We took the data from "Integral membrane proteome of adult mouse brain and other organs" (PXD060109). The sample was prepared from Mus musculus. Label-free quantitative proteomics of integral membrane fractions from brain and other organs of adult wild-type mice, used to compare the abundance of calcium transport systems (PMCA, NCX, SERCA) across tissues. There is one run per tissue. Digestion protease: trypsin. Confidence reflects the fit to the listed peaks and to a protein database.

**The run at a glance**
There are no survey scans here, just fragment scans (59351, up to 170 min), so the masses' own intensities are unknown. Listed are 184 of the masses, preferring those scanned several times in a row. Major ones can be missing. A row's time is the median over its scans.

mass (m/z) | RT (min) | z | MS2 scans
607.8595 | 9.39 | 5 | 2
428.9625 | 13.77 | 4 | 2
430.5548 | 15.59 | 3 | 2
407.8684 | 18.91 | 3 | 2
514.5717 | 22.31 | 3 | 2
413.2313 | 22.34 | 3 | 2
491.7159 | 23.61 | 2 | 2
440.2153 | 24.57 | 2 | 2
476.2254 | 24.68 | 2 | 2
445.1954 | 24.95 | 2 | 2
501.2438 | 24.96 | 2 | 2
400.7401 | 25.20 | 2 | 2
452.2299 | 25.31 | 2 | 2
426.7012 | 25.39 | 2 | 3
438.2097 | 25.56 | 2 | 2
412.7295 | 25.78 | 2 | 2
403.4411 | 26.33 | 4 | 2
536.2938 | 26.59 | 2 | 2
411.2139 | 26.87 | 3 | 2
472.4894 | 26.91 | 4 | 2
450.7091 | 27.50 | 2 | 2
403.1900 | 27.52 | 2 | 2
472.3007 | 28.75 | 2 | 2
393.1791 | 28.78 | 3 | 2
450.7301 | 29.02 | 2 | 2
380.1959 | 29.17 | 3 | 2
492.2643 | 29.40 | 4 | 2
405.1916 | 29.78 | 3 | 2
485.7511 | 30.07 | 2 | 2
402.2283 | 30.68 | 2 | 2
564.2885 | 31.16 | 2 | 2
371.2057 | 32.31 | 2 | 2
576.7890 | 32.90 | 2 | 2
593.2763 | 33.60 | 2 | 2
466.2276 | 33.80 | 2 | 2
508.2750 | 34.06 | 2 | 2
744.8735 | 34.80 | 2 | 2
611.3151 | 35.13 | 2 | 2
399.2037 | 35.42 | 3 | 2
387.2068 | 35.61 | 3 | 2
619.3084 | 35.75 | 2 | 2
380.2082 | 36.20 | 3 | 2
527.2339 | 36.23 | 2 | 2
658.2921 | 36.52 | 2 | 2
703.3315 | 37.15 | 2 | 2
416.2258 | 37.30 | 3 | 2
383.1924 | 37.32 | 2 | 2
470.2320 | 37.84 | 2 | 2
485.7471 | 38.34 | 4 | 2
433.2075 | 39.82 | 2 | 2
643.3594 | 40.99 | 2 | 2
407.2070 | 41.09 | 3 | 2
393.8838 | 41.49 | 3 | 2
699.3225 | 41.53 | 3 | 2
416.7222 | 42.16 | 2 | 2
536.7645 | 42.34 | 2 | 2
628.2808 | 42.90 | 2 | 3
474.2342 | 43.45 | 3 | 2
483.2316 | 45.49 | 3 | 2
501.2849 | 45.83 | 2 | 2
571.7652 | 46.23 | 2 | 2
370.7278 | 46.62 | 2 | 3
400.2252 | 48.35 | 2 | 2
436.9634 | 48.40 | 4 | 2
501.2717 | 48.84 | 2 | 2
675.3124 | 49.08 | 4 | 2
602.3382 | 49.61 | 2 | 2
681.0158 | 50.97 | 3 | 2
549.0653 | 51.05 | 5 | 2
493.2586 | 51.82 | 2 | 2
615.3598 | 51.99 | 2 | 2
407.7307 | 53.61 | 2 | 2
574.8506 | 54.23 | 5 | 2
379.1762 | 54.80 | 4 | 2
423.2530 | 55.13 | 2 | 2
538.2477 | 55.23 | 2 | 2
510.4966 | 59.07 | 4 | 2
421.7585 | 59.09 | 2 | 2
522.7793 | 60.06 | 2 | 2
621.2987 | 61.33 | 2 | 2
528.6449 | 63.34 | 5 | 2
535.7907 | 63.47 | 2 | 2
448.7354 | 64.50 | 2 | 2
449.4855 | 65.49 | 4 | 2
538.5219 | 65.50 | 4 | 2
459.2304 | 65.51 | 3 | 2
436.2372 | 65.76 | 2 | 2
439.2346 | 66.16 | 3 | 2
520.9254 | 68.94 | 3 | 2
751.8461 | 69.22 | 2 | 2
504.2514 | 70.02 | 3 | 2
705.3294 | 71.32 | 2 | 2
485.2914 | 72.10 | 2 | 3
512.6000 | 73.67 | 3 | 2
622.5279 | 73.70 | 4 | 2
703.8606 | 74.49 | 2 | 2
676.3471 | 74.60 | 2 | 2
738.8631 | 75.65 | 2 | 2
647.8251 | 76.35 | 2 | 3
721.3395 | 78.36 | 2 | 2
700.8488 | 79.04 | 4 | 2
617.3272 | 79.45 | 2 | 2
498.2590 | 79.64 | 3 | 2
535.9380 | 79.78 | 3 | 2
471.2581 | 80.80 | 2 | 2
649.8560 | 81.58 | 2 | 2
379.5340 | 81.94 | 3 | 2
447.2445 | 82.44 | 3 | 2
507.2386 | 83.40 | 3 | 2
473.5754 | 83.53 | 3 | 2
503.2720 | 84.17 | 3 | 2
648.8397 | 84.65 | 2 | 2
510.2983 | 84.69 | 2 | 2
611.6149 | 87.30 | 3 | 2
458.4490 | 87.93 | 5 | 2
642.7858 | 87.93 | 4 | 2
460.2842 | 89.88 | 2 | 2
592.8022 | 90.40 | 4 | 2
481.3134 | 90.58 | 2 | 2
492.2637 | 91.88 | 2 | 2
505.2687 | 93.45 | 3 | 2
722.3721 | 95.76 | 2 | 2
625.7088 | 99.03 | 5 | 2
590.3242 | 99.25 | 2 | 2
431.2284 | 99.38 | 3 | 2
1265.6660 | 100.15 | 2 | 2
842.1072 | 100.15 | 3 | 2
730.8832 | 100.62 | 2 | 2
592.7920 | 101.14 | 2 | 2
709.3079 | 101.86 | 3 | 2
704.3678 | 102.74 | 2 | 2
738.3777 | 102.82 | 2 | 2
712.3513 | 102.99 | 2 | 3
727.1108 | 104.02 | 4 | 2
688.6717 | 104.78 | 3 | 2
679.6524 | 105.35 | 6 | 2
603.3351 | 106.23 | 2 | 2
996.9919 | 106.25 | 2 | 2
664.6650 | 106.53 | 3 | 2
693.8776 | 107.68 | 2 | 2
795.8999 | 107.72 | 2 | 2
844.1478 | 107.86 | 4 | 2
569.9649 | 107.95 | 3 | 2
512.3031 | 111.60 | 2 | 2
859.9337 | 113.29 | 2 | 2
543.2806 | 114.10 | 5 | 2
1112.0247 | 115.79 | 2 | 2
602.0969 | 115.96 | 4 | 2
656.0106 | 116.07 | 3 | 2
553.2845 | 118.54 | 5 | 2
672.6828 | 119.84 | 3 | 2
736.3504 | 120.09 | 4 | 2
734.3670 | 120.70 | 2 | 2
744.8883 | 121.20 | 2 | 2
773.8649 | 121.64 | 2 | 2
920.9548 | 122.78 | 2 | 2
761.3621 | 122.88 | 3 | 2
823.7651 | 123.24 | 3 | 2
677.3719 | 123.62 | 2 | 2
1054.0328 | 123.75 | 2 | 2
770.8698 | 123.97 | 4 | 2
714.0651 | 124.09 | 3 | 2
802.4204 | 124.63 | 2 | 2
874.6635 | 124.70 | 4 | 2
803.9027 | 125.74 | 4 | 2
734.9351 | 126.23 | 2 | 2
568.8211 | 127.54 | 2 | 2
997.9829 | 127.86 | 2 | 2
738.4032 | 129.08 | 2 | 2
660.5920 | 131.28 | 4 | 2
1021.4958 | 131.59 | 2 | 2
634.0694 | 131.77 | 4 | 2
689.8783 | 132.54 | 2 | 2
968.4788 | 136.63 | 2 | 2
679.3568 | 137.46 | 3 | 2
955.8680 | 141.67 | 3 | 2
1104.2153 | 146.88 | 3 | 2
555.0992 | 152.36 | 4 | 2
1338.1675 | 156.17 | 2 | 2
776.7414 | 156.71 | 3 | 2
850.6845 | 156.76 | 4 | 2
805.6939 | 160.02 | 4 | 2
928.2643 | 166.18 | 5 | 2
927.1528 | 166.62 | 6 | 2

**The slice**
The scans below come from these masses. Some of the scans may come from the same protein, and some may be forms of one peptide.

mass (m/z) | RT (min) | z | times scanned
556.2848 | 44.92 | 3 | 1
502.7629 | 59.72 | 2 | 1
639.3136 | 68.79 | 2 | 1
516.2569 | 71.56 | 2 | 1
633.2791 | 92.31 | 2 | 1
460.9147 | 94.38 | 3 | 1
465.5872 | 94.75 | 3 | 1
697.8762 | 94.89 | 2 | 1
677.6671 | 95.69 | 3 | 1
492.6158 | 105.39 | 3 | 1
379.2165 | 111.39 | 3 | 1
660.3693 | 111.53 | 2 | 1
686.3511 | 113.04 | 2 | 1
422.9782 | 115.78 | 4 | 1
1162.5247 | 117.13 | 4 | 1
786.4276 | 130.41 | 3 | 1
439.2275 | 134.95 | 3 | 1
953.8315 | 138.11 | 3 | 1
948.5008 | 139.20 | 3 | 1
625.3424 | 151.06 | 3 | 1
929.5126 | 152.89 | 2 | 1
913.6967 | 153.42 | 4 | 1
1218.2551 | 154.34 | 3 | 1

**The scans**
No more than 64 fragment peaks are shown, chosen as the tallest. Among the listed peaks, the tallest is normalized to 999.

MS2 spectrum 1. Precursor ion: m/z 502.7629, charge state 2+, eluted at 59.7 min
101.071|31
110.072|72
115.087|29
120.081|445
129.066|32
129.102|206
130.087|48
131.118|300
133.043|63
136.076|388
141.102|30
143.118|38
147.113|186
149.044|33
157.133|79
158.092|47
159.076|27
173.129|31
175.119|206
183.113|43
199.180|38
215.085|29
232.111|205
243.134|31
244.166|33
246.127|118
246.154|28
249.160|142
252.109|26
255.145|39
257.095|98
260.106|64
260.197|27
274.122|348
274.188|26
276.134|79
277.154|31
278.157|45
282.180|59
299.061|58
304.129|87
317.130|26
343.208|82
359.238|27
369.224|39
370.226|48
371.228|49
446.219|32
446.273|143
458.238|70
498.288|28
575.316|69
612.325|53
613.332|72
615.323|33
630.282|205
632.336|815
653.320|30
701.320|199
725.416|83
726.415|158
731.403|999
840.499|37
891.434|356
Explained peaks:
133.043  immonium C(cam)
158.092  y1-NH3
175.119  y1
232.111  internal C(+57.02)V-CO
246.127  a2
246.154  y2
260.106  internal C(+57.02)V
274.122  b2
317.130  internal C(+57.02)VG
359.238  y3
446.219  y8^2+
446.273  y4
575.316  y5
632.336  y6
731.403  y7
891.434  y8
First choice: IC(+57.02)VGESLAR [almost certain, 99%]
Source protein: Cytochrome P450 2C40 (Cyp2c40, P56657)

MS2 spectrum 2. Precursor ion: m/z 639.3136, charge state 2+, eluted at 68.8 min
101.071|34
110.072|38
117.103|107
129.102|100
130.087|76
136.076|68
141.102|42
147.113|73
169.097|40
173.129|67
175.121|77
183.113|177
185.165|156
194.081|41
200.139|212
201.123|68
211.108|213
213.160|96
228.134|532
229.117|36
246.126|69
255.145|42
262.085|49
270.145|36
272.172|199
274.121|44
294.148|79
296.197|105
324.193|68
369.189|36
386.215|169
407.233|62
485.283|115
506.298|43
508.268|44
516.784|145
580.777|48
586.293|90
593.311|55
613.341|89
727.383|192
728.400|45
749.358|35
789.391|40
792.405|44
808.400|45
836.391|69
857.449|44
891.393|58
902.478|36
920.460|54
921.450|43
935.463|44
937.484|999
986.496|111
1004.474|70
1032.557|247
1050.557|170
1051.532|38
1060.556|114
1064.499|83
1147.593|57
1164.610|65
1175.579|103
Explained peaks:
101.071  immonium Q
129.102  y1-H2O
130.087  y1-NH3
147.113  y1
200.139  a2
211.108  b2-NH3
228.134  b2
294.148  y2
407.233  y3
580.777  y9-H2O^2+
593.311  y4
792.405  y6
857.449  y7-CH4SO
921.450  y7
986.496  y8-CH4SO
First choice: VQEEAQWLM(+15.99)K [almost certain, 99%]
Source protein: Cytochrome P450 2C40 (Cyp2c40, P56657)
Further peaks fit a co-eluting peptide: LVEVSYPGQER [z=2] - y1 175.121, b2 213.160, y5 586.293, y6 749.358, y7 836.391, y8 935.463, y9 1064.499

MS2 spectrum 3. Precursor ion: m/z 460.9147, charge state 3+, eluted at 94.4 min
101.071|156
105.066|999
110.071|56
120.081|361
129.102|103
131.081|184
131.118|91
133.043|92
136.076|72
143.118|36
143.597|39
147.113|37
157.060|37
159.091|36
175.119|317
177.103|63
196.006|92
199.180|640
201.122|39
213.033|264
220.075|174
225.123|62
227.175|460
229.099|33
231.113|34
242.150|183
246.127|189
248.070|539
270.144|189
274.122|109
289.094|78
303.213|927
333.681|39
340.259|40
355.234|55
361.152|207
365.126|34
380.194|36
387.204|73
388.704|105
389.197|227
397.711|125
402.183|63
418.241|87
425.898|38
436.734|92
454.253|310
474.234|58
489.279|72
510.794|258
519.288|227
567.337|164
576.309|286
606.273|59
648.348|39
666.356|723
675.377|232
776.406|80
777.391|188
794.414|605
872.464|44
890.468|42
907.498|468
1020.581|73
Explained peaks:
101.071  immonium Q
120.081  immonium F
133.043  immonium C(cam)
143.597  y2-NH3^2+
175.119  y1
199.180  internal LL-CO
220.075  a2
227.175  internal LL
242.150  internal LQ
246.127  internal C(+57.02)L-CO
248.070  b2
274.122  internal C(+57.02)L
303.213  y2
333.681  y5^2+
340.259  internal LLL
355.234  internal LLQ
361.152  b3
387.204  internal C(+57.02)LL
388.704  y6-H2O^2+
389.197  y6-NH3^2+
397.711  y6^2+
418.241  y3
454.253  y7^2+
474.234  b4
510.794  y8^2+
519.288  y4
567.337  y9^2+
648.348  y5-H2O
666.356  y5
776.406  y6-H2O
777.391  y6-NH3
794.414  y6
890.468  y7-NH3
907.498  y7
1020.581  y8
First choice: SC(+57.02)LLLQFTDKR [almost certain, 99%]
Source protein: Ras-related protein Rab-2A (Rab2a, P53994) (or a close relative)

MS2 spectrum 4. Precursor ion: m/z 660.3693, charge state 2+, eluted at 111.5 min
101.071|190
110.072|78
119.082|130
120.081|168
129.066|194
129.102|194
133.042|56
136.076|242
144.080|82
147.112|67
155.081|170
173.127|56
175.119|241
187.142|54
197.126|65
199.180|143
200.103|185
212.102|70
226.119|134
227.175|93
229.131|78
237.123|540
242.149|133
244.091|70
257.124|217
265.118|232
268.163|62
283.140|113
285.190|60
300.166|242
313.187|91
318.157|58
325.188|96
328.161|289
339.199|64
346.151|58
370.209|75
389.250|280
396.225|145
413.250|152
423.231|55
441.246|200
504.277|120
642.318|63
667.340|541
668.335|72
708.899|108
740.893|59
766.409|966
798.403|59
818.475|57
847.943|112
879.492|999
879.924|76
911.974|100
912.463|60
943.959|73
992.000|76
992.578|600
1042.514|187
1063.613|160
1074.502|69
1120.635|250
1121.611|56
Explained peaks:
101.071  a2
129.066  b2
136.076  immonium Y
175.119  y1
199.180  internal LL-CO
200.103  b3
227.175  internal LL
229.131  a4
242.149  internal GAL
257.124  b4
300.166  a5
313.187  internal AGAL
328.161  b5
389.250  y3
413.250  a6
423.231  b6-H2O
441.246  b6
504.277  y4
667.340  y5
766.409  y6
879.492  y7
992.578  y8
1063.613  y9
1120.635  y10
First choice: GAAGALLVYDITR [almost certain, 99%]
Source protein: Ras-related protein Rab-2A (Rab2a, P53994) (or a close relative)

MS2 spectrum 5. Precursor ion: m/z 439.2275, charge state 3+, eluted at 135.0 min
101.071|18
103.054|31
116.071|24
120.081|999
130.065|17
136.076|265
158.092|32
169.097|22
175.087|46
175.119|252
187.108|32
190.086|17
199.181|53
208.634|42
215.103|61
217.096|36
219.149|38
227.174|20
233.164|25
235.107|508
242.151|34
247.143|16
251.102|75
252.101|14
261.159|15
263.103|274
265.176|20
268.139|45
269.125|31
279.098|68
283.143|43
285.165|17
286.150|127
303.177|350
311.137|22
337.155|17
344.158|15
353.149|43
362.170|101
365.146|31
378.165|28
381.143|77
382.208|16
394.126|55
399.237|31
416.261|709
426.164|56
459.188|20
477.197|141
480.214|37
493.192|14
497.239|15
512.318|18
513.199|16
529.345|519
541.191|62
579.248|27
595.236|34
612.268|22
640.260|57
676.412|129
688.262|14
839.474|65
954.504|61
Explained peaks:
101.071  immonium Q
120.081  immonium F
136.076  immonium Y
158.092  y1-NH3
175.119  y1
187.108  internal VD-CO
199.181  internal LI-CO
208.634  y3^2+
215.103  internal VD
219.149  internal FV-CO
227.174  internal LI
233.164  internal FL-CO
235.107  a2
242.151  internal IQ
247.143  internal FV
251.102  internal DY-CO
261.159  internal FL
263.103  b2
265.176  y4^2+
279.098  internal DY
283.143  internal YF-CO
285.165  y2-H2O
286.150  y2-NH3
303.177  y2
311.137  internal YF
344.158  b3-H2O
362.170  b3
378.165  internal VDY
399.237  y3-NH3
416.261  y3
426.164  internal DYF
459.188  b4-H2O
477.197  b4
512.318  y4-NH3
529.345  y4
612.268  a5
640.260  b5
676.412  y5
839.474  y6
954.504  y7
First choice: DFVDYFLIQR [almost certain, 99%]
Source protein: a variant or close relative of Cytochrome P450 2C40 (Cyp2c40, P56657)

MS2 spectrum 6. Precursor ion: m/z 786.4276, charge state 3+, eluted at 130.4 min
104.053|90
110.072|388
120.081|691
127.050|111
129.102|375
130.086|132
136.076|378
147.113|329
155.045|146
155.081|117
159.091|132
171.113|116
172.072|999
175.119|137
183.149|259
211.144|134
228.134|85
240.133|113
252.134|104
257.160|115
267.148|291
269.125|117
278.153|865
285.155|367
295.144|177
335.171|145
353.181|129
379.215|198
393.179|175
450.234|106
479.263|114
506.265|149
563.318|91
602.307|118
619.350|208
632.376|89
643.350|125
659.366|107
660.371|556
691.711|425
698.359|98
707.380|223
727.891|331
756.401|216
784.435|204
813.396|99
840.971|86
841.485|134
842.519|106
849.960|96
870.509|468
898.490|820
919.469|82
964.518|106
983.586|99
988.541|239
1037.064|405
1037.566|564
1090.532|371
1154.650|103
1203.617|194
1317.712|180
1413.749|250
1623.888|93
Explained peaks:
104.053  immonium M
110.072  immonium H
129.102  y1-H2O
130.086  y1-NH3
136.076  immonium Y
147.113  y1
155.045  b2-NH3
155.081  internal PG
171.113  internal IG
172.072  b2
183.149  internal LP-CO
211.144  internal LP
228.134  internal NL
252.134  internal PPG
257.160  a3
267.148  b3-H2O
278.153  y2
285.155  b3
353.181  internal PGPT
393.179  y3
450.234  internal PPGPT
479.263  b5
506.265  y4
563.318  internal PGPTPL
602.307  y10^2+
619.350  y5
691.711  y19^3+
707.380  y12^2+
756.401  y6
919.469  y7
988.541  y18^2+
1037.064  y19^2+
1037.566  y19^2+ 13C
1090.532  y9
1154.650  b12
1203.617  y10
1413.749  y12
1623.888  y14
First choice: GNLPPGPTPLPIIGNYHLIDMK [almost certain, 99%]
Source protein: Cytochrome P450 2C40 (Cyp2c40, P56657)

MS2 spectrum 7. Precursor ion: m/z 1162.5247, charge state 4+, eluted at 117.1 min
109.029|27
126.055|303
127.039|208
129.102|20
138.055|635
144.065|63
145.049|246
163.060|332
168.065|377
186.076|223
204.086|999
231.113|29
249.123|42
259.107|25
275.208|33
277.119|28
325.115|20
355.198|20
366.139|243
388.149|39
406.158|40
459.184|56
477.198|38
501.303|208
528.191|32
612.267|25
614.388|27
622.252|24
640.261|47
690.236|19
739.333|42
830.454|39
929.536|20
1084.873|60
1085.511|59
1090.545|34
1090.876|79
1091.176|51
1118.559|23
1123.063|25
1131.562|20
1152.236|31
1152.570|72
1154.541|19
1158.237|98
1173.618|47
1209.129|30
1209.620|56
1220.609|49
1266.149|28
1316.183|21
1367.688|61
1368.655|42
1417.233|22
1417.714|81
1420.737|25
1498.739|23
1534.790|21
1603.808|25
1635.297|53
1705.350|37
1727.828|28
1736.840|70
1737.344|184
Explained peaks: no assignments
First choice: no confident match

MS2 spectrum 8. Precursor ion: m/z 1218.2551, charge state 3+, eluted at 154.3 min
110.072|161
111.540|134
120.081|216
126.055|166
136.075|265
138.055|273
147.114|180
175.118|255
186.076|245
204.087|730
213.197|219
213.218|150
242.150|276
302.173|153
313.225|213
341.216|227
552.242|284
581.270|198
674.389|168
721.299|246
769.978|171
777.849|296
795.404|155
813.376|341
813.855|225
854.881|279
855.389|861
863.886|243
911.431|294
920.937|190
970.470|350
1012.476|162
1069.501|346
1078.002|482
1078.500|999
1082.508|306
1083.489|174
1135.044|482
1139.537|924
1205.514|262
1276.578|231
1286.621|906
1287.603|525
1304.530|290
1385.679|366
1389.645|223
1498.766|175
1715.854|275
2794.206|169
Explained peaks:
110.072  immonium H
120.081  immonium F
136.075  immonium Y
175.118  y1
302.173  internal TLS
552.242  b5
581.270  y5
721.299  b12^2+
777.849  b13^2+
795.404  y7
813.376  b14^2+
854.881  b15-H2O^2+
855.389  b15-NH3^2+
863.886  b15^2+
911.431  b16-H2O^2+
1069.501  b19-NH3^2+
1078.002  b19^2+
1078.500  b19^2+ 13C
1082.508  y10
1139.537  y11
1286.621  y12
1304.530  b11
1385.679  y13
1498.766  y14
First choice: N(+0.98)GIEHMDYTIEHLATLVTDLVFGGTETLSSTMR [more likely than not, 80%]
Source protein: Cytochrome P450 2C40 (Cyp2c40, P56657), if the peptide is right

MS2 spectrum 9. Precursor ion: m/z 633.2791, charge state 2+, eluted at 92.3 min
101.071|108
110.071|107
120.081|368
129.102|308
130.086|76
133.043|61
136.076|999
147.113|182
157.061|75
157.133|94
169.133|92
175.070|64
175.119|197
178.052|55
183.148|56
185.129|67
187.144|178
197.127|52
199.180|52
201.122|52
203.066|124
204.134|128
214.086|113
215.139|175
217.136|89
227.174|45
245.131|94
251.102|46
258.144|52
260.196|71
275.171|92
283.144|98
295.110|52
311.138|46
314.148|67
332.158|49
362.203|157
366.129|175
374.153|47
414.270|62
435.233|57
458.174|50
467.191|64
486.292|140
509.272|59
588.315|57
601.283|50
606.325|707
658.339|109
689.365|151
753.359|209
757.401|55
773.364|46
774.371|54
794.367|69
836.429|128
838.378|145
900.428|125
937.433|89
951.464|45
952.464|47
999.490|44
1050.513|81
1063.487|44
Explained peaks:
120.081  immonium F
129.102  y1-H2O
130.086  y1-NH3
136.076  immonium Y
147.113  y1
175.070  a2
203.066  b2
204.134  y2
258.144  y3-NH3
275.171  y3
283.144  internal YF-CO
295.110  internal FM(+15.99)
311.138  internal YF
314.148  internal PFS-H2O
332.158  internal PFS
362.203  y4
366.129  b3
458.174  internal YFM(+15.99)
509.272  y5
588.315  y6-H2O
601.283  prec-CH4SO^2+
606.325  y6
689.365  y7-CH4SO
753.359  y7
836.429  y8-CH4SO
900.428  y8
999.490  y9-CH4SO
1063.487  y9
First choice: SDYFM(+15.99)PFSAGK [almost certain, 99%]
Source protein: a variant or close relative of Cytochrome P450 2C40 (Cyp2c40, P56657)

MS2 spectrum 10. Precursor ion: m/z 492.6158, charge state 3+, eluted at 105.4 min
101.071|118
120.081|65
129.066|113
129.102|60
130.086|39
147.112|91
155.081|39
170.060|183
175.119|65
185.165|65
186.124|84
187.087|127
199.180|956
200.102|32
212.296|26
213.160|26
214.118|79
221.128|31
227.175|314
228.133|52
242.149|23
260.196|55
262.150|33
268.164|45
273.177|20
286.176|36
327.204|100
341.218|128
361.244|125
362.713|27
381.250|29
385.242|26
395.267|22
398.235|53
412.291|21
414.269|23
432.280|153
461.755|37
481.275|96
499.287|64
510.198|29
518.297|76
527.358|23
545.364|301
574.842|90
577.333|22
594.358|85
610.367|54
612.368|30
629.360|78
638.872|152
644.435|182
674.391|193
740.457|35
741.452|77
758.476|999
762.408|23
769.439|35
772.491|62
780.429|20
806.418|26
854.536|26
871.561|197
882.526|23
Relative to scan 4, the neutral mass is about 156.10 Da heavier. The peaks in common include that scan's b2, b3 and y1.
Explained peaks:
101.071  a2
129.066  b2
175.119  y1
200.102  b3
273.177  y4^2+
461.755  y7^2+
518.297  y8^2+
574.842  y9^2+
610.367  y10^2+
638.872  y11^2+
674.391  y12^2+
806.418  y6-NH3
First choice: GAAGALLVYDITRR [highly likely, 90%]
Source protein: Ras-related protein Rab-2A (Rab2a, P53994) (or a close relative)
Further peaks fit a co-eluting peptide: LLNVLATIK [z=2] - y1 147.112, b2 227.175, y2 260.196, b3 341.218, y3 361.244, y4 432.280, y5 545.364, y6 644.435, y7 758.476, y8 871.561

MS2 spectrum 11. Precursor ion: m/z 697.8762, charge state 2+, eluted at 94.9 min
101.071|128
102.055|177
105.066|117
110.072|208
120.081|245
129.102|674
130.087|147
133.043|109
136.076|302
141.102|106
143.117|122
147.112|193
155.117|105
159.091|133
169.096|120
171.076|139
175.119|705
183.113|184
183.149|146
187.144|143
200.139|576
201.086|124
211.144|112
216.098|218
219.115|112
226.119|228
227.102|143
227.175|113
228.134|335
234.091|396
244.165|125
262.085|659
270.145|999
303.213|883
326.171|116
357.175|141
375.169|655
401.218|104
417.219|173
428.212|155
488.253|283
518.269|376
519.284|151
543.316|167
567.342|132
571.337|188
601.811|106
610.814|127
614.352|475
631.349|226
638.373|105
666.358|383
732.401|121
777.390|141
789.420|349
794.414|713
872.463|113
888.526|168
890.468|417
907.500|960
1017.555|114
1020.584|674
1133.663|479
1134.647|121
Compared with scan 3, the neutral mass is about 14.02 Da heavier. The peaks in common include that scan's y1, y2, y4, y5, y6, y7, y8 and y9^2+. Moved by the same mass: scan 3's b2 to 262.085, b3 to 375.169, b4 to 488.253.
Explained peaks:
101.071  immonium Q
120.081  immonium F
175.119  y1
227.175  internal LL
234.091  a2
262.085  b2
303.213  y2
375.169  b3
401.218  y3-NH3
488.253  b4
519.284  y4
567.342  y9^2+
601.811  b10-H2O^2+
610.814  b10^2+
666.358  y5
777.390  y6-NH3
794.414  y6
890.468  y7-NH3
907.500  y7
1020.584  y8
1133.663  y9
First choice: SC(+71.04)LLLQFTDKR [more likely than not, 75%]
Source protein: Ras-related protein Rab-2A (Rab2a, P53994) (or a close relative), if the peptide is right

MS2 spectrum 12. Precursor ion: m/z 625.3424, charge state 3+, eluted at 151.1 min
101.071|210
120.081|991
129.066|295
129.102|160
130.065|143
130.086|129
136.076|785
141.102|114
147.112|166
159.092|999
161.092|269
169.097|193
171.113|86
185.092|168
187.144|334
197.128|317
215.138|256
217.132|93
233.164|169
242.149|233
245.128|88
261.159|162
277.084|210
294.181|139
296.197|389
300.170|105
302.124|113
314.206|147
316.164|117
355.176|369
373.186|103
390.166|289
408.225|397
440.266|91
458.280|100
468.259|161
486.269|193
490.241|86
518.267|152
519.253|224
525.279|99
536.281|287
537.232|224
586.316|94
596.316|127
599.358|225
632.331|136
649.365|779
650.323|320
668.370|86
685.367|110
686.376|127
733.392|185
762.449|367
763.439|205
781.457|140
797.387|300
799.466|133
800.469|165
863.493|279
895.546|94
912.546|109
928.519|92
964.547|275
Explained peaks:
101.071  immonium Q
120.081  immonium F
129.102  y1-H2O
130.086  y1-NH3
147.112  y1
277.084  b2
294.181  y2
390.166  b3
408.225  y3
518.267  y4-H2O
519.253  y4-NH3
536.281  y4
537.232  b4
632.331  y5-NH3
649.365  y5
650.323  b5
733.392  b6-CH4SO
762.449  y6
797.387  b6
799.466  y13^2+
863.493  y7
964.547  y8
First choice: M(+15.99)ELFLFLTTILQNFK [almost certain, 99%]
Source protein: Cytochrome P450 2C40 (Cyp2c40, P56657) (or a close relative)

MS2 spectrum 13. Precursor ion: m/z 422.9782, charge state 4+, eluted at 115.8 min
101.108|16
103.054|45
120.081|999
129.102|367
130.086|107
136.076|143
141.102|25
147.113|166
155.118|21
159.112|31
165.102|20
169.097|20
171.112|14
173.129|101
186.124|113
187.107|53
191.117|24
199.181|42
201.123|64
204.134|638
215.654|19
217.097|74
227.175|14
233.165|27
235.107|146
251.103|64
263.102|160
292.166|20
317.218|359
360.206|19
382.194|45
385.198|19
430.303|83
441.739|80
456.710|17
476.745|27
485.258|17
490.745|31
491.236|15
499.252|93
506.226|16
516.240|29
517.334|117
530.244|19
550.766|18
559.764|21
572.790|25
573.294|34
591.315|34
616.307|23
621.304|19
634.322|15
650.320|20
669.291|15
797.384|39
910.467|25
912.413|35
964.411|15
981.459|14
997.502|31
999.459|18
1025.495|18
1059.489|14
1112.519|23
Explained peaks:
101.108  immonium K
120.081  immonium F
129.102  y1-H2O
130.086  y1-NH3
136.076  immonium Y
147.113  y1
159.112  y3^2+
171.112  internal IG
173.129  internal LS-CO
186.124  y2-H2O
187.107  y2-NH3
199.181  internal LI-CO
201.123  internal LS
204.134  y2
215.654  y4^2+
227.175  internal LI
235.107  a2
263.102  b2
292.166  internal YK
317.218  y3
430.303  y4
456.710  b7^2+
506.226  internal DKDF
517.334  y5
530.244  b8^2+
669.291  b5
797.384  b6
912.413  b7
1059.489  b8
First choice: FDYKDKDFLSLIGK [almost certain, 99%]
Source protein: Cytochrome P450 2C40 (Cyp2c40, P56657)

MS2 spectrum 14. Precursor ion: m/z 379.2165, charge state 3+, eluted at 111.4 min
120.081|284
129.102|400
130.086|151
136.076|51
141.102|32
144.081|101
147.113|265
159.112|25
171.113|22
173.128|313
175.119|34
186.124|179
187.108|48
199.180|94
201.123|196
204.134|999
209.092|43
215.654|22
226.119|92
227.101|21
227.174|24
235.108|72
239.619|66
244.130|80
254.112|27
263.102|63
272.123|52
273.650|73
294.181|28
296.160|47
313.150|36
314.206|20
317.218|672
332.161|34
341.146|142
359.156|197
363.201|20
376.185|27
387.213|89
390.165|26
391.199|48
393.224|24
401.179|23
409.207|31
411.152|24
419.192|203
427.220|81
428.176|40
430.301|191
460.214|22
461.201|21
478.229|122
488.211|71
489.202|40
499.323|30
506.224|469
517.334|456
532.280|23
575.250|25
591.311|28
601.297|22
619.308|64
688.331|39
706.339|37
Compared with scan 13, this peptide measures about 553.26 Da lighter. Shared peaks include scan 13's y1, y2, y3, y3^2+, y4, y4^2+ and y5. Shifted by that mass: scan 13's b6 to 244.130 (b2 here), b7 to 359.156 (b3 here), b8 to 506.224 (b4 here).
Explained peaks:
120.081  immonium F
129.102  y1-H2O
130.086  y1-NH3
147.113  y1
159.112  y3^2+
171.113  internal IG
173.128  internal LS-CO
186.124  y2-H2O
187.108  y2-NH3
199.180  internal LI-CO
201.123  internal LS
204.134  y2
215.654  y4^2+
226.119  b2-H2O
227.101  b2-NH3
227.174  internal LI
235.108  internal DF-CO
244.130  b2
263.102  internal DF
314.206  internal LSL
317.218  y3
341.146  b3-H2O
359.156  b3
376.185  internal DFL
391.199  internal KDF
430.301  y4
478.229  a4
488.211  b4-H2O
489.202  b4-NH3
499.323  y5-H2O
506.224  b4
517.334  y5
591.311  a5
601.297  b5-H2O
619.308  b5
688.331  b6-H2O
706.339  b6
First choice: DKDFLSLIGK [almost certain, 99%]
Source protein: Cytochrome P450 2C40 (Cyp2c40, P56657)

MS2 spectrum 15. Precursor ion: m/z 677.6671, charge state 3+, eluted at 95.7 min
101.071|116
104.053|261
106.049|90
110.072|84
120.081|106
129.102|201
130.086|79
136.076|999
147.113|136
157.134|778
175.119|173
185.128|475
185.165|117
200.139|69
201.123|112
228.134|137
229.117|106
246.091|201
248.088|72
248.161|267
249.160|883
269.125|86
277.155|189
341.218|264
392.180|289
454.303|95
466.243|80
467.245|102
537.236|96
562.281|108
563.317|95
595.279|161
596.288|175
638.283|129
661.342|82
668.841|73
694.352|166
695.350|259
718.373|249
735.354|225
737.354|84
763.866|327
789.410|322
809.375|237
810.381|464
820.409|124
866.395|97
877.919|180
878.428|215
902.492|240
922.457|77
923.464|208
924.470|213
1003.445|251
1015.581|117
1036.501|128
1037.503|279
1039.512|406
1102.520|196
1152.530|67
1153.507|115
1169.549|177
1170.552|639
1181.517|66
Explained peaks:
110.072  immonium H
129.102  y1-H2O
130.086  y1-NH3
136.076  immonium Y
147.113  y1
248.161  y2
249.160  a2
269.125  y4^2+
277.155  b2
392.180  b3
537.236  y4
562.281  b5
638.283  y5
735.354  y13^2+
737.354  y6
763.866  y14^2+
820.409  y15^2+
866.395  y7
877.919  y16^2+
878.428  y16^2+ 13C
1003.445  y8
1102.520  y9
First choice: YIDLGPNGVVHEVTC(+71.04)DTK [more likely than not, 75%]
Source protein: Cytochrome P450 2C40 (Cyp2c40, P56657), if the peptide is right

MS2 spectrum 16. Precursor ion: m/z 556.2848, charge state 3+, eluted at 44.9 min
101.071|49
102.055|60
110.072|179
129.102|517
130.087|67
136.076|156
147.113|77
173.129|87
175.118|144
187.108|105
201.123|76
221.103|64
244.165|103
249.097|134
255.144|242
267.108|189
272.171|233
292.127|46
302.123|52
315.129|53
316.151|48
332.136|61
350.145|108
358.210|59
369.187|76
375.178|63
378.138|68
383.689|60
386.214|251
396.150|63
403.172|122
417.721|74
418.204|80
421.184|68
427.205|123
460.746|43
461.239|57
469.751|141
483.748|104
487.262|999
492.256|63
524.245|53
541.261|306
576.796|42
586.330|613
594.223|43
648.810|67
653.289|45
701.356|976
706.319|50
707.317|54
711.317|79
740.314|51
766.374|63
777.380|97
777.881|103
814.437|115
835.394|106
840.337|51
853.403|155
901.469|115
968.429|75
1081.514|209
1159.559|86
Explained peaks:
102.055  immonium E
110.072  immonium H
173.129  internal SL-CO
175.118  y1
201.123  internal SL
249.097  internal EH-H2O
255.144  y2-NH3
267.108  internal EH
272.171  y2
316.151  internal SLD
369.187  y3-NH3
375.178  b6-NH3^2+
378.138  internal EHE-H2O
383.689  b6^2+
386.214  y3
396.150  internal EHE
418.204  b7-H2O^2+
427.205  b7^2+
483.748  b8^2+
487.262  y4
524.245  internal KEHE
541.261  b9^2+
586.330  y5
648.810  y11^2+
701.356  y6
766.374  b6
777.380  y13^2+
777.881  y13^2+ 13C
814.437  y7
835.394  b7-H2O
853.403  b7
901.469  y8
1081.514  b9
1159.559  y10
First choice: IKEHEESLDVTNPR [almost certain, 99%]
Source protein: Cytochrome P450 2C40 (Cyp2c40, P56657)

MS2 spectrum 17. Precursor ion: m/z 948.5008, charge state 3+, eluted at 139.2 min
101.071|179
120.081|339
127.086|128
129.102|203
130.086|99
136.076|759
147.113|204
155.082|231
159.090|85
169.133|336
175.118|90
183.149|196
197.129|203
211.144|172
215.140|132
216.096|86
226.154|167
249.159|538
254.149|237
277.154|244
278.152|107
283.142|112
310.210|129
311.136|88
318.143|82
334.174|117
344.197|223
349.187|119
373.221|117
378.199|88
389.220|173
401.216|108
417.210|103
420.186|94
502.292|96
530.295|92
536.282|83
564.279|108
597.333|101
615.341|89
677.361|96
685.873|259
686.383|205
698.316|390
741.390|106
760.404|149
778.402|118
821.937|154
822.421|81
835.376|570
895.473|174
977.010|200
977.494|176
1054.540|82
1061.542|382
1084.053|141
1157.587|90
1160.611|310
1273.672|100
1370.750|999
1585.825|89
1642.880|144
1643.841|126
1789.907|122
Explained peaks:
101.071  immonium Q
120.081  immonium F
127.086  internal GP-CO
129.102  y1-H2O
130.086  y1-NH3
136.076  immonium Y
147.113  y1
155.082  internal GP
169.133  internal PV-CO
183.149  internal PI-CO
197.129  internal PV
211.144  internal PI
215.140  internal TL
216.096  internal SQ
249.159  a2
254.149  internal GPV
277.154  b2
278.152  y2
283.142  internal YF-CO
310.210  internal PIV
311.136  internal YF
318.143  internal YGP
334.174  b3
344.197  internal PVF
349.187  y3
378.199  internal TLY
401.216  internal GPVF
417.210  internal YGPV
420.186  internal FGSQ
530.295  b5
677.361  b6
685.873  y12^2+
698.316  y6
741.390  y13-NH3^2+
760.404  b7-H2O
778.402  b7
821.937  y15^2+
835.376  y7
895.473  y16^2+
977.010  y17^2+
1061.542  y9
1084.053  y19^2+
1157.587  y20^2+
1160.611  y10
1273.672  y11
1370.750  y12
1585.825  y14
1642.880  y15
1789.907  y16
First choice: IYGPVFTLYFGSQPIVILHGYEAMK [almost certain, 99%]
Source protein: a variant or close relative of Cytochrome P450 2C40 (Cyp2c40, P56657)

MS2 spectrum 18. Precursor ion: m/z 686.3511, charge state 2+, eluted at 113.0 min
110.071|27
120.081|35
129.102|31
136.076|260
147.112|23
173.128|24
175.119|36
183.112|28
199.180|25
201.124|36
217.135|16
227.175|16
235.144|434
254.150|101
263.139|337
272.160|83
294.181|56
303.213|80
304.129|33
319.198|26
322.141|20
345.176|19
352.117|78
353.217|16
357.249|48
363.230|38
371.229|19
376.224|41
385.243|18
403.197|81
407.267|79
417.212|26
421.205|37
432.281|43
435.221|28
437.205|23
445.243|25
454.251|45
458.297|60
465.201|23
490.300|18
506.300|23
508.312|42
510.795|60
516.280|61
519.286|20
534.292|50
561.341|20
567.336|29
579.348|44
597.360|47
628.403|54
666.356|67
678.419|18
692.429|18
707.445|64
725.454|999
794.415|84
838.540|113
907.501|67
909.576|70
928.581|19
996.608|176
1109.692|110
Explained peaks:
120.081  immonium F
175.119  y1
303.213  y2
352.117  b3
437.205  a4
445.243  y7-H2O^2+
454.251  y7^2+
465.201  b4
510.795  y8^2+
519.286  y4
567.336  y9^2+
666.356  y5
794.415  y6
907.501  y7
First choice: SC(+47.98)LLLQFTDKR [about even, 40%]
Source protein: Ras-related protein Rab-2A (Rab2a, P53994) (or a close relative), if the peptide is right

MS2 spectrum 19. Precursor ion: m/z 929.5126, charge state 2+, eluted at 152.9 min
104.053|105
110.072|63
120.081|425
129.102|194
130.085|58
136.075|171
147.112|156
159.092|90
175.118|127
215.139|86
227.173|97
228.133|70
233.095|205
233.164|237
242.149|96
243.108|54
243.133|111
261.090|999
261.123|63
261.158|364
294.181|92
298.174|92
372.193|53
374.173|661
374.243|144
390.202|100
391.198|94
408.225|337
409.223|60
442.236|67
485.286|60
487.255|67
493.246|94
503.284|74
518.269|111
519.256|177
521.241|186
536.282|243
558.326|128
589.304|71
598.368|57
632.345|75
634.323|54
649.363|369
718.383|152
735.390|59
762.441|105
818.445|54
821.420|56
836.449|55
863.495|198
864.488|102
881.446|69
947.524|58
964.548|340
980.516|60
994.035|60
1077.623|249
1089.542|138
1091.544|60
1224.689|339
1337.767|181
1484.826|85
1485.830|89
Relative to scan 12, this peptide measures about 15.99 Da lighter. The peaks in common include that scan's y1, y2, y3, y4, y5, y6, y7 and y8. Moved by the same mass: that scan's b2 to 261.090, b3 to 374.173, b4 to 521.241, b5 to 634.323.
Explained peaks:
104.053  immonium M
120.081  immonium F
129.102  y1-H2O
130.085  y1-NH3
147.112  y1
215.139  internal LT
227.173  internal IL
233.095  a2
233.164  internal LF-CO
242.149  internal LQ
243.108  internal QN
243.133  internal EL
261.090  b2
261.158  internal LF
294.181  y2
372.193  internal ELF-H2O
374.173  b3
374.243  internal LFL
390.202  internal ELF
391.198  y3-NH3
408.225  y3
493.246  a4
503.284  internal ELFL
518.269  y4-H2O
519.256  y4-NH3
521.241  b4
536.282  y4
632.345  y5-NH3
634.323  b5
649.363  y5
762.441  y6
863.495  y7
947.524  y8-NH3
964.548  y8
1077.623  y9
1224.689  y10
1337.767  y11
1484.826  y12
1485.830  y12 13C
First choice: MELFLFLTTILQNFK [almost certain, 99%]
Source protein: Cytochrome P450 2C40 (Cyp2c40, P56657) (or a close relative)

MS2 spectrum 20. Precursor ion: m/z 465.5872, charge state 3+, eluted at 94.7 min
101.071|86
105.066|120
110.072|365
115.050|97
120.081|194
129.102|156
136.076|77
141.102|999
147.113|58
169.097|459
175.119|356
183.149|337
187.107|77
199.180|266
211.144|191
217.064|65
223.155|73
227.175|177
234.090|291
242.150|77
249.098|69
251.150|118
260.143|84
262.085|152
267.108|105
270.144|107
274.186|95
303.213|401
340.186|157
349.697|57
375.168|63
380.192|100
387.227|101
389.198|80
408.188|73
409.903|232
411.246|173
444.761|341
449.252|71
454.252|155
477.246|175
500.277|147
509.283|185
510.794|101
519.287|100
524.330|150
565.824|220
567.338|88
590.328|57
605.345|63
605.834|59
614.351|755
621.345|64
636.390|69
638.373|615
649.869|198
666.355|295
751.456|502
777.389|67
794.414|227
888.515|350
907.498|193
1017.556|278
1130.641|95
Relative to scan 3, this peptide measures about 14.02 Da heavier. The peaks in common include that scan's y2, y4, y5, y6, y7, y7^2+, y8^2+ and y9^2+. Moved by the same mass: that scan's b2 to 262.085, b3 to 375.168.
Explained peaks:
101.071  immonium Q
120.081  immonium F
175.119  y1
234.090  a2
262.085  b2
303.213  y2
375.168  b3
389.198  y6-NH3^2+
454.252  y7^2+
510.794  y8^2+
519.287  y4
567.338  y9^2+
666.355  y5
777.389  y6-NH3
794.414  y6
907.498  y7
First choice: SC(+71.04)LLLQFTDKR [more likely than not, 75%]
Source protein: Ras-related protein Rab-2A (Rab2a, P53994) (or a close relative), if the peptide is right

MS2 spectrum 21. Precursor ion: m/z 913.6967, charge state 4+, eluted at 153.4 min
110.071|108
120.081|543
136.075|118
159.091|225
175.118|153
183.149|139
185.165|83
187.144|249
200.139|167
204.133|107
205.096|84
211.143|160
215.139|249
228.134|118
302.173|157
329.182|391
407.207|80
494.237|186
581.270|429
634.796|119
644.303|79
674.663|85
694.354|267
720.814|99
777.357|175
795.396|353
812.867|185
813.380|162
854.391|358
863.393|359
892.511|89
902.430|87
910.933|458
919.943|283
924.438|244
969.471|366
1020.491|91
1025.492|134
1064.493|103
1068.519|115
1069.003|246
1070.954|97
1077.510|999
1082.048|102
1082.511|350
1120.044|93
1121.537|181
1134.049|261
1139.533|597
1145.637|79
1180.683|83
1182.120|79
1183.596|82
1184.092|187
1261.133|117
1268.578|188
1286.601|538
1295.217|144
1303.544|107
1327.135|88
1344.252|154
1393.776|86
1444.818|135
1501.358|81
Explained peaks:
110.071  immonium H
120.081  immonium F
136.075  immonium Y
175.118  y1
187.144  internal TI-CO
205.096  internal FG
215.139  internal TI
302.173  internal TLS
407.207  y3
494.237  y4
581.270  y5
634.796  y12-H2O^2+
694.354  y6
720.814  b12^2+
777.357  b13^2+
795.396  y7
812.867  b14^2+
854.391  b15-H2O^2+
863.393  b15^2+
910.933  b16-H2O^2+
919.943  b16^2+
924.438  y8
969.471  b17^2+
1025.492  y9
1064.493  y10-H2O
1069.003  b19-NH3^2+
1077.510  b19^2+
1082.511  y10
1134.049  b20^2+
1139.533  y11
1183.596  b21^2+
1184.092  b21^2+ 13C
1268.578  y12-H2O
1286.601  y12
First choice: NGIEHMDYTIEHLATLVTDLVFGGTETLSSTMR [almost certain, 99%]
Source protein: Cytochrome P450 2C40 (Cyp2c40, P56657)

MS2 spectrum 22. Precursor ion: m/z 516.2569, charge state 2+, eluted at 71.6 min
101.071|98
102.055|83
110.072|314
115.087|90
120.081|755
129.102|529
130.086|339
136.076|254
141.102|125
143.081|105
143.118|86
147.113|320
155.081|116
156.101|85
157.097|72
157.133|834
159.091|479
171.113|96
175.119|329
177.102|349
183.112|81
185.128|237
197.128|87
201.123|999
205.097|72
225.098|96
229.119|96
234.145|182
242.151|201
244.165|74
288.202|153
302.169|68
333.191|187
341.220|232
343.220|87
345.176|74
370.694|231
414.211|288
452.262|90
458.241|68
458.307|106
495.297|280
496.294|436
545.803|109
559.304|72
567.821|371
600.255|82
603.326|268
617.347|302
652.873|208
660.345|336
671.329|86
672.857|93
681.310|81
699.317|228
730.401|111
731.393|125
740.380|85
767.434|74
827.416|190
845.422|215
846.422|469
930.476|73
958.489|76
Explained peaks:
110.072  immonium H
120.081  immonium F
129.102  y1-H2O
130.086  y1-NH3
147.113  y1
159.091  immonium W
177.102  a2
205.097  b2
302.169  y5^2+
333.191  y2
370.694  y6^2+
414.211  y7^2+
600.255  b6
603.326  y5
671.329  a7
681.310  b7-H2O
699.317  b7
740.380  y6
827.416  y7
First choice: GFSHGNVWK [almost certain, 99%]
Source protein: Cytochrome P450 2C40 (Cyp2c40, P56657)

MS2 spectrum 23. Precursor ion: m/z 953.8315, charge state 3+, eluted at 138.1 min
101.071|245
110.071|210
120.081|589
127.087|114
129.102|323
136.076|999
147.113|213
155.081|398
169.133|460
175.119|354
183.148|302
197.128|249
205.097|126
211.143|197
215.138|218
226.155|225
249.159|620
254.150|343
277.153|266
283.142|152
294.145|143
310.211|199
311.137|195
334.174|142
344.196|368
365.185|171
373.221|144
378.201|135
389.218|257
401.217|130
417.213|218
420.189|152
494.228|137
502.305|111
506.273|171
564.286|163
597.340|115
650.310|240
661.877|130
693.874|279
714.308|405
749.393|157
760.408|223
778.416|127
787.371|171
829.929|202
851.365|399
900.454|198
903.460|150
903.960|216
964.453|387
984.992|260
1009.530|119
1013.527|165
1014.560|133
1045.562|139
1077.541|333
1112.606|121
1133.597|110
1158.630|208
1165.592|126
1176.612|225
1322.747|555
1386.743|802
Against scan 17, this peptide measures about 15.99 Da heavier. The peaks in common include that scan's b2, b3, b7 and y1. Moved by the same mass: that scan's y2 to 294.145, y3 to 365.185, y6 to 714.308, y7 to 851.365, y9 to 1077.541.
Explained peaks:
101.071  immonium Q
110.071  immonium H
120.081  immonium F
127.087  internal GP-CO
129.102  y1-H2O
136.076  immonium Y
147.113  y1
155.081  internal GP
169.133  internal PV-CO
183.148  internal PI-CO
197.128  internal PV
205.097  internal FG
211.143  internal PI
215.138  internal TL
249.159  a2
254.150  internal GPV
277.153  b2
283.142  internal YF-CO
294.145  y2
310.211  internal PIV
311.137  internal YF
334.174  b3
344.196  internal PVF
365.185  y3
378.201  internal TLY
401.217  internal GPVF
417.213  internal YGPV
420.189  internal FGSQ
494.228  y4
650.310  y6-CH4SO
661.877  y12-CH4SO^2+
693.874  y12^2+
714.308  y6
749.393  y13-NH3^2+
760.408  b7-H2O
778.416  b7
787.371  y7-CH4SO
829.929  y15^2+
851.365  y7
900.454  y8-CH4SO
903.460  y16^2+
903.960  y16^2+ 13C
964.453  y8
984.992  y17^2+
1077.541  y9
1112.606  y10-CH4SO
1133.597  y20-CH4SO^2+
1165.592  y20^2+
1176.612  y10
1322.747  y12-CH4SO
1386.743  y12
First choice: IYGPVFTLYFGSQPIVILHGYEAM(+15.99)K [almost certain, 99%]
Source protein: a variant or close relative of Cytochrome P450 2C40 (Cyp2c40, P56657)

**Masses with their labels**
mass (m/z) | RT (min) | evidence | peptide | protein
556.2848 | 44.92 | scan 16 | IKEHEESLDVTNPR | Cyp2c40
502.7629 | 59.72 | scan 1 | IC(+57.02)VGESLAR | Cyp2c40
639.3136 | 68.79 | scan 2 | VQEEAQWLM(+15.99)K | Cyp2c40
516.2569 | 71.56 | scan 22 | GFSHGNVWK | Cyp2c40
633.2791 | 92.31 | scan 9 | SDYFM(+15.99)PFSAGK | a variant or close relative of Cyp2c40
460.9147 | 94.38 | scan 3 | SC(+57.02)LLLQFTDKR | Rab2a (or a close relative)
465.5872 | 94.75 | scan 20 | SC(+71.04)LLLQFTDKR (uncertain) | Rab2a (or a close relative), if the peptide is right
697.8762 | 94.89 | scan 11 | SC(+71.04)LLLQFTDKR (uncertain) | Rab2a (or a close relative), if the peptide is right
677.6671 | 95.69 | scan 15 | YIDLGPNGVVHEVTC(+71.04)DTK (uncertain) | Cyp2c40, if the peptide is right
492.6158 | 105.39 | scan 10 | GAAGALLVYDITRR | Rab2a (or a close relative)
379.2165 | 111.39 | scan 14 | DKDFLSLIGK | Cyp2c40
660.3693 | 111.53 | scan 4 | GAAGALLVYDITR | Rab2a (or a close relative)
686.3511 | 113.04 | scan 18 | SC(+47.98)LLLQFTDKR (only a guess) | Rab2a (or a close relative), if the peptide is right
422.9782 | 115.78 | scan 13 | FDYKDKDFLSLIGK | Cyp2c40
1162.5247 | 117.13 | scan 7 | not assigned | -
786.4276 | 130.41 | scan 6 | GNLPPGPTPLPIIGNYHLIDMK | Cyp2c40
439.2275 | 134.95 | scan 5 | DFVDYFLIQR | a variant or close relative of Cyp2c40
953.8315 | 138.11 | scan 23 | IYGPVFTLYFGSQPIVILHGYEAM(+15.99)K | a variant or close relative of Cyp2c40
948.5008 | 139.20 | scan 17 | IYGPVFTLYFGSQPIVILHGYEAMK | a variant or close relative of Cyp2c40
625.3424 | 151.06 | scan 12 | M(+15.99)ELFLFLTTILQNFK | Cyp2c40 (or a close relative)
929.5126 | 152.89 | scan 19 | MELFLFLTTILQNFK | Cyp2c40 (or a close relative)
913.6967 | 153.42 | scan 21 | NGIEHMDYTIEHLATLVTDLVFGGTETLSSTMR | Cyp2c40
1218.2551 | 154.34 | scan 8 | N(+0.98)GIEHMDYTIEHLATLVTDLVFGGTETLSSTMR (uncertain) | Cyp2c40, if the peptide is right

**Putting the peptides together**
- Scans 1, 2, 5, 6, 9, 12, 13, 14, 16, 17, 19, 21, 22 and 23: 12 peptides of Cytochrome P450 2C40 (Cyp2c40, P56657) or of its close relatives. Scans 8 and 15 may belong here too.
- Scans 3, 4 and 10: 3 peptides of Ras-related protein Rab-2A (Rab2a, P53994). These scans cover residues 20-30 and 78-91 of its 212 residues. Each could also come from a close relative. Scans 11, 18 and 20 may belong here too.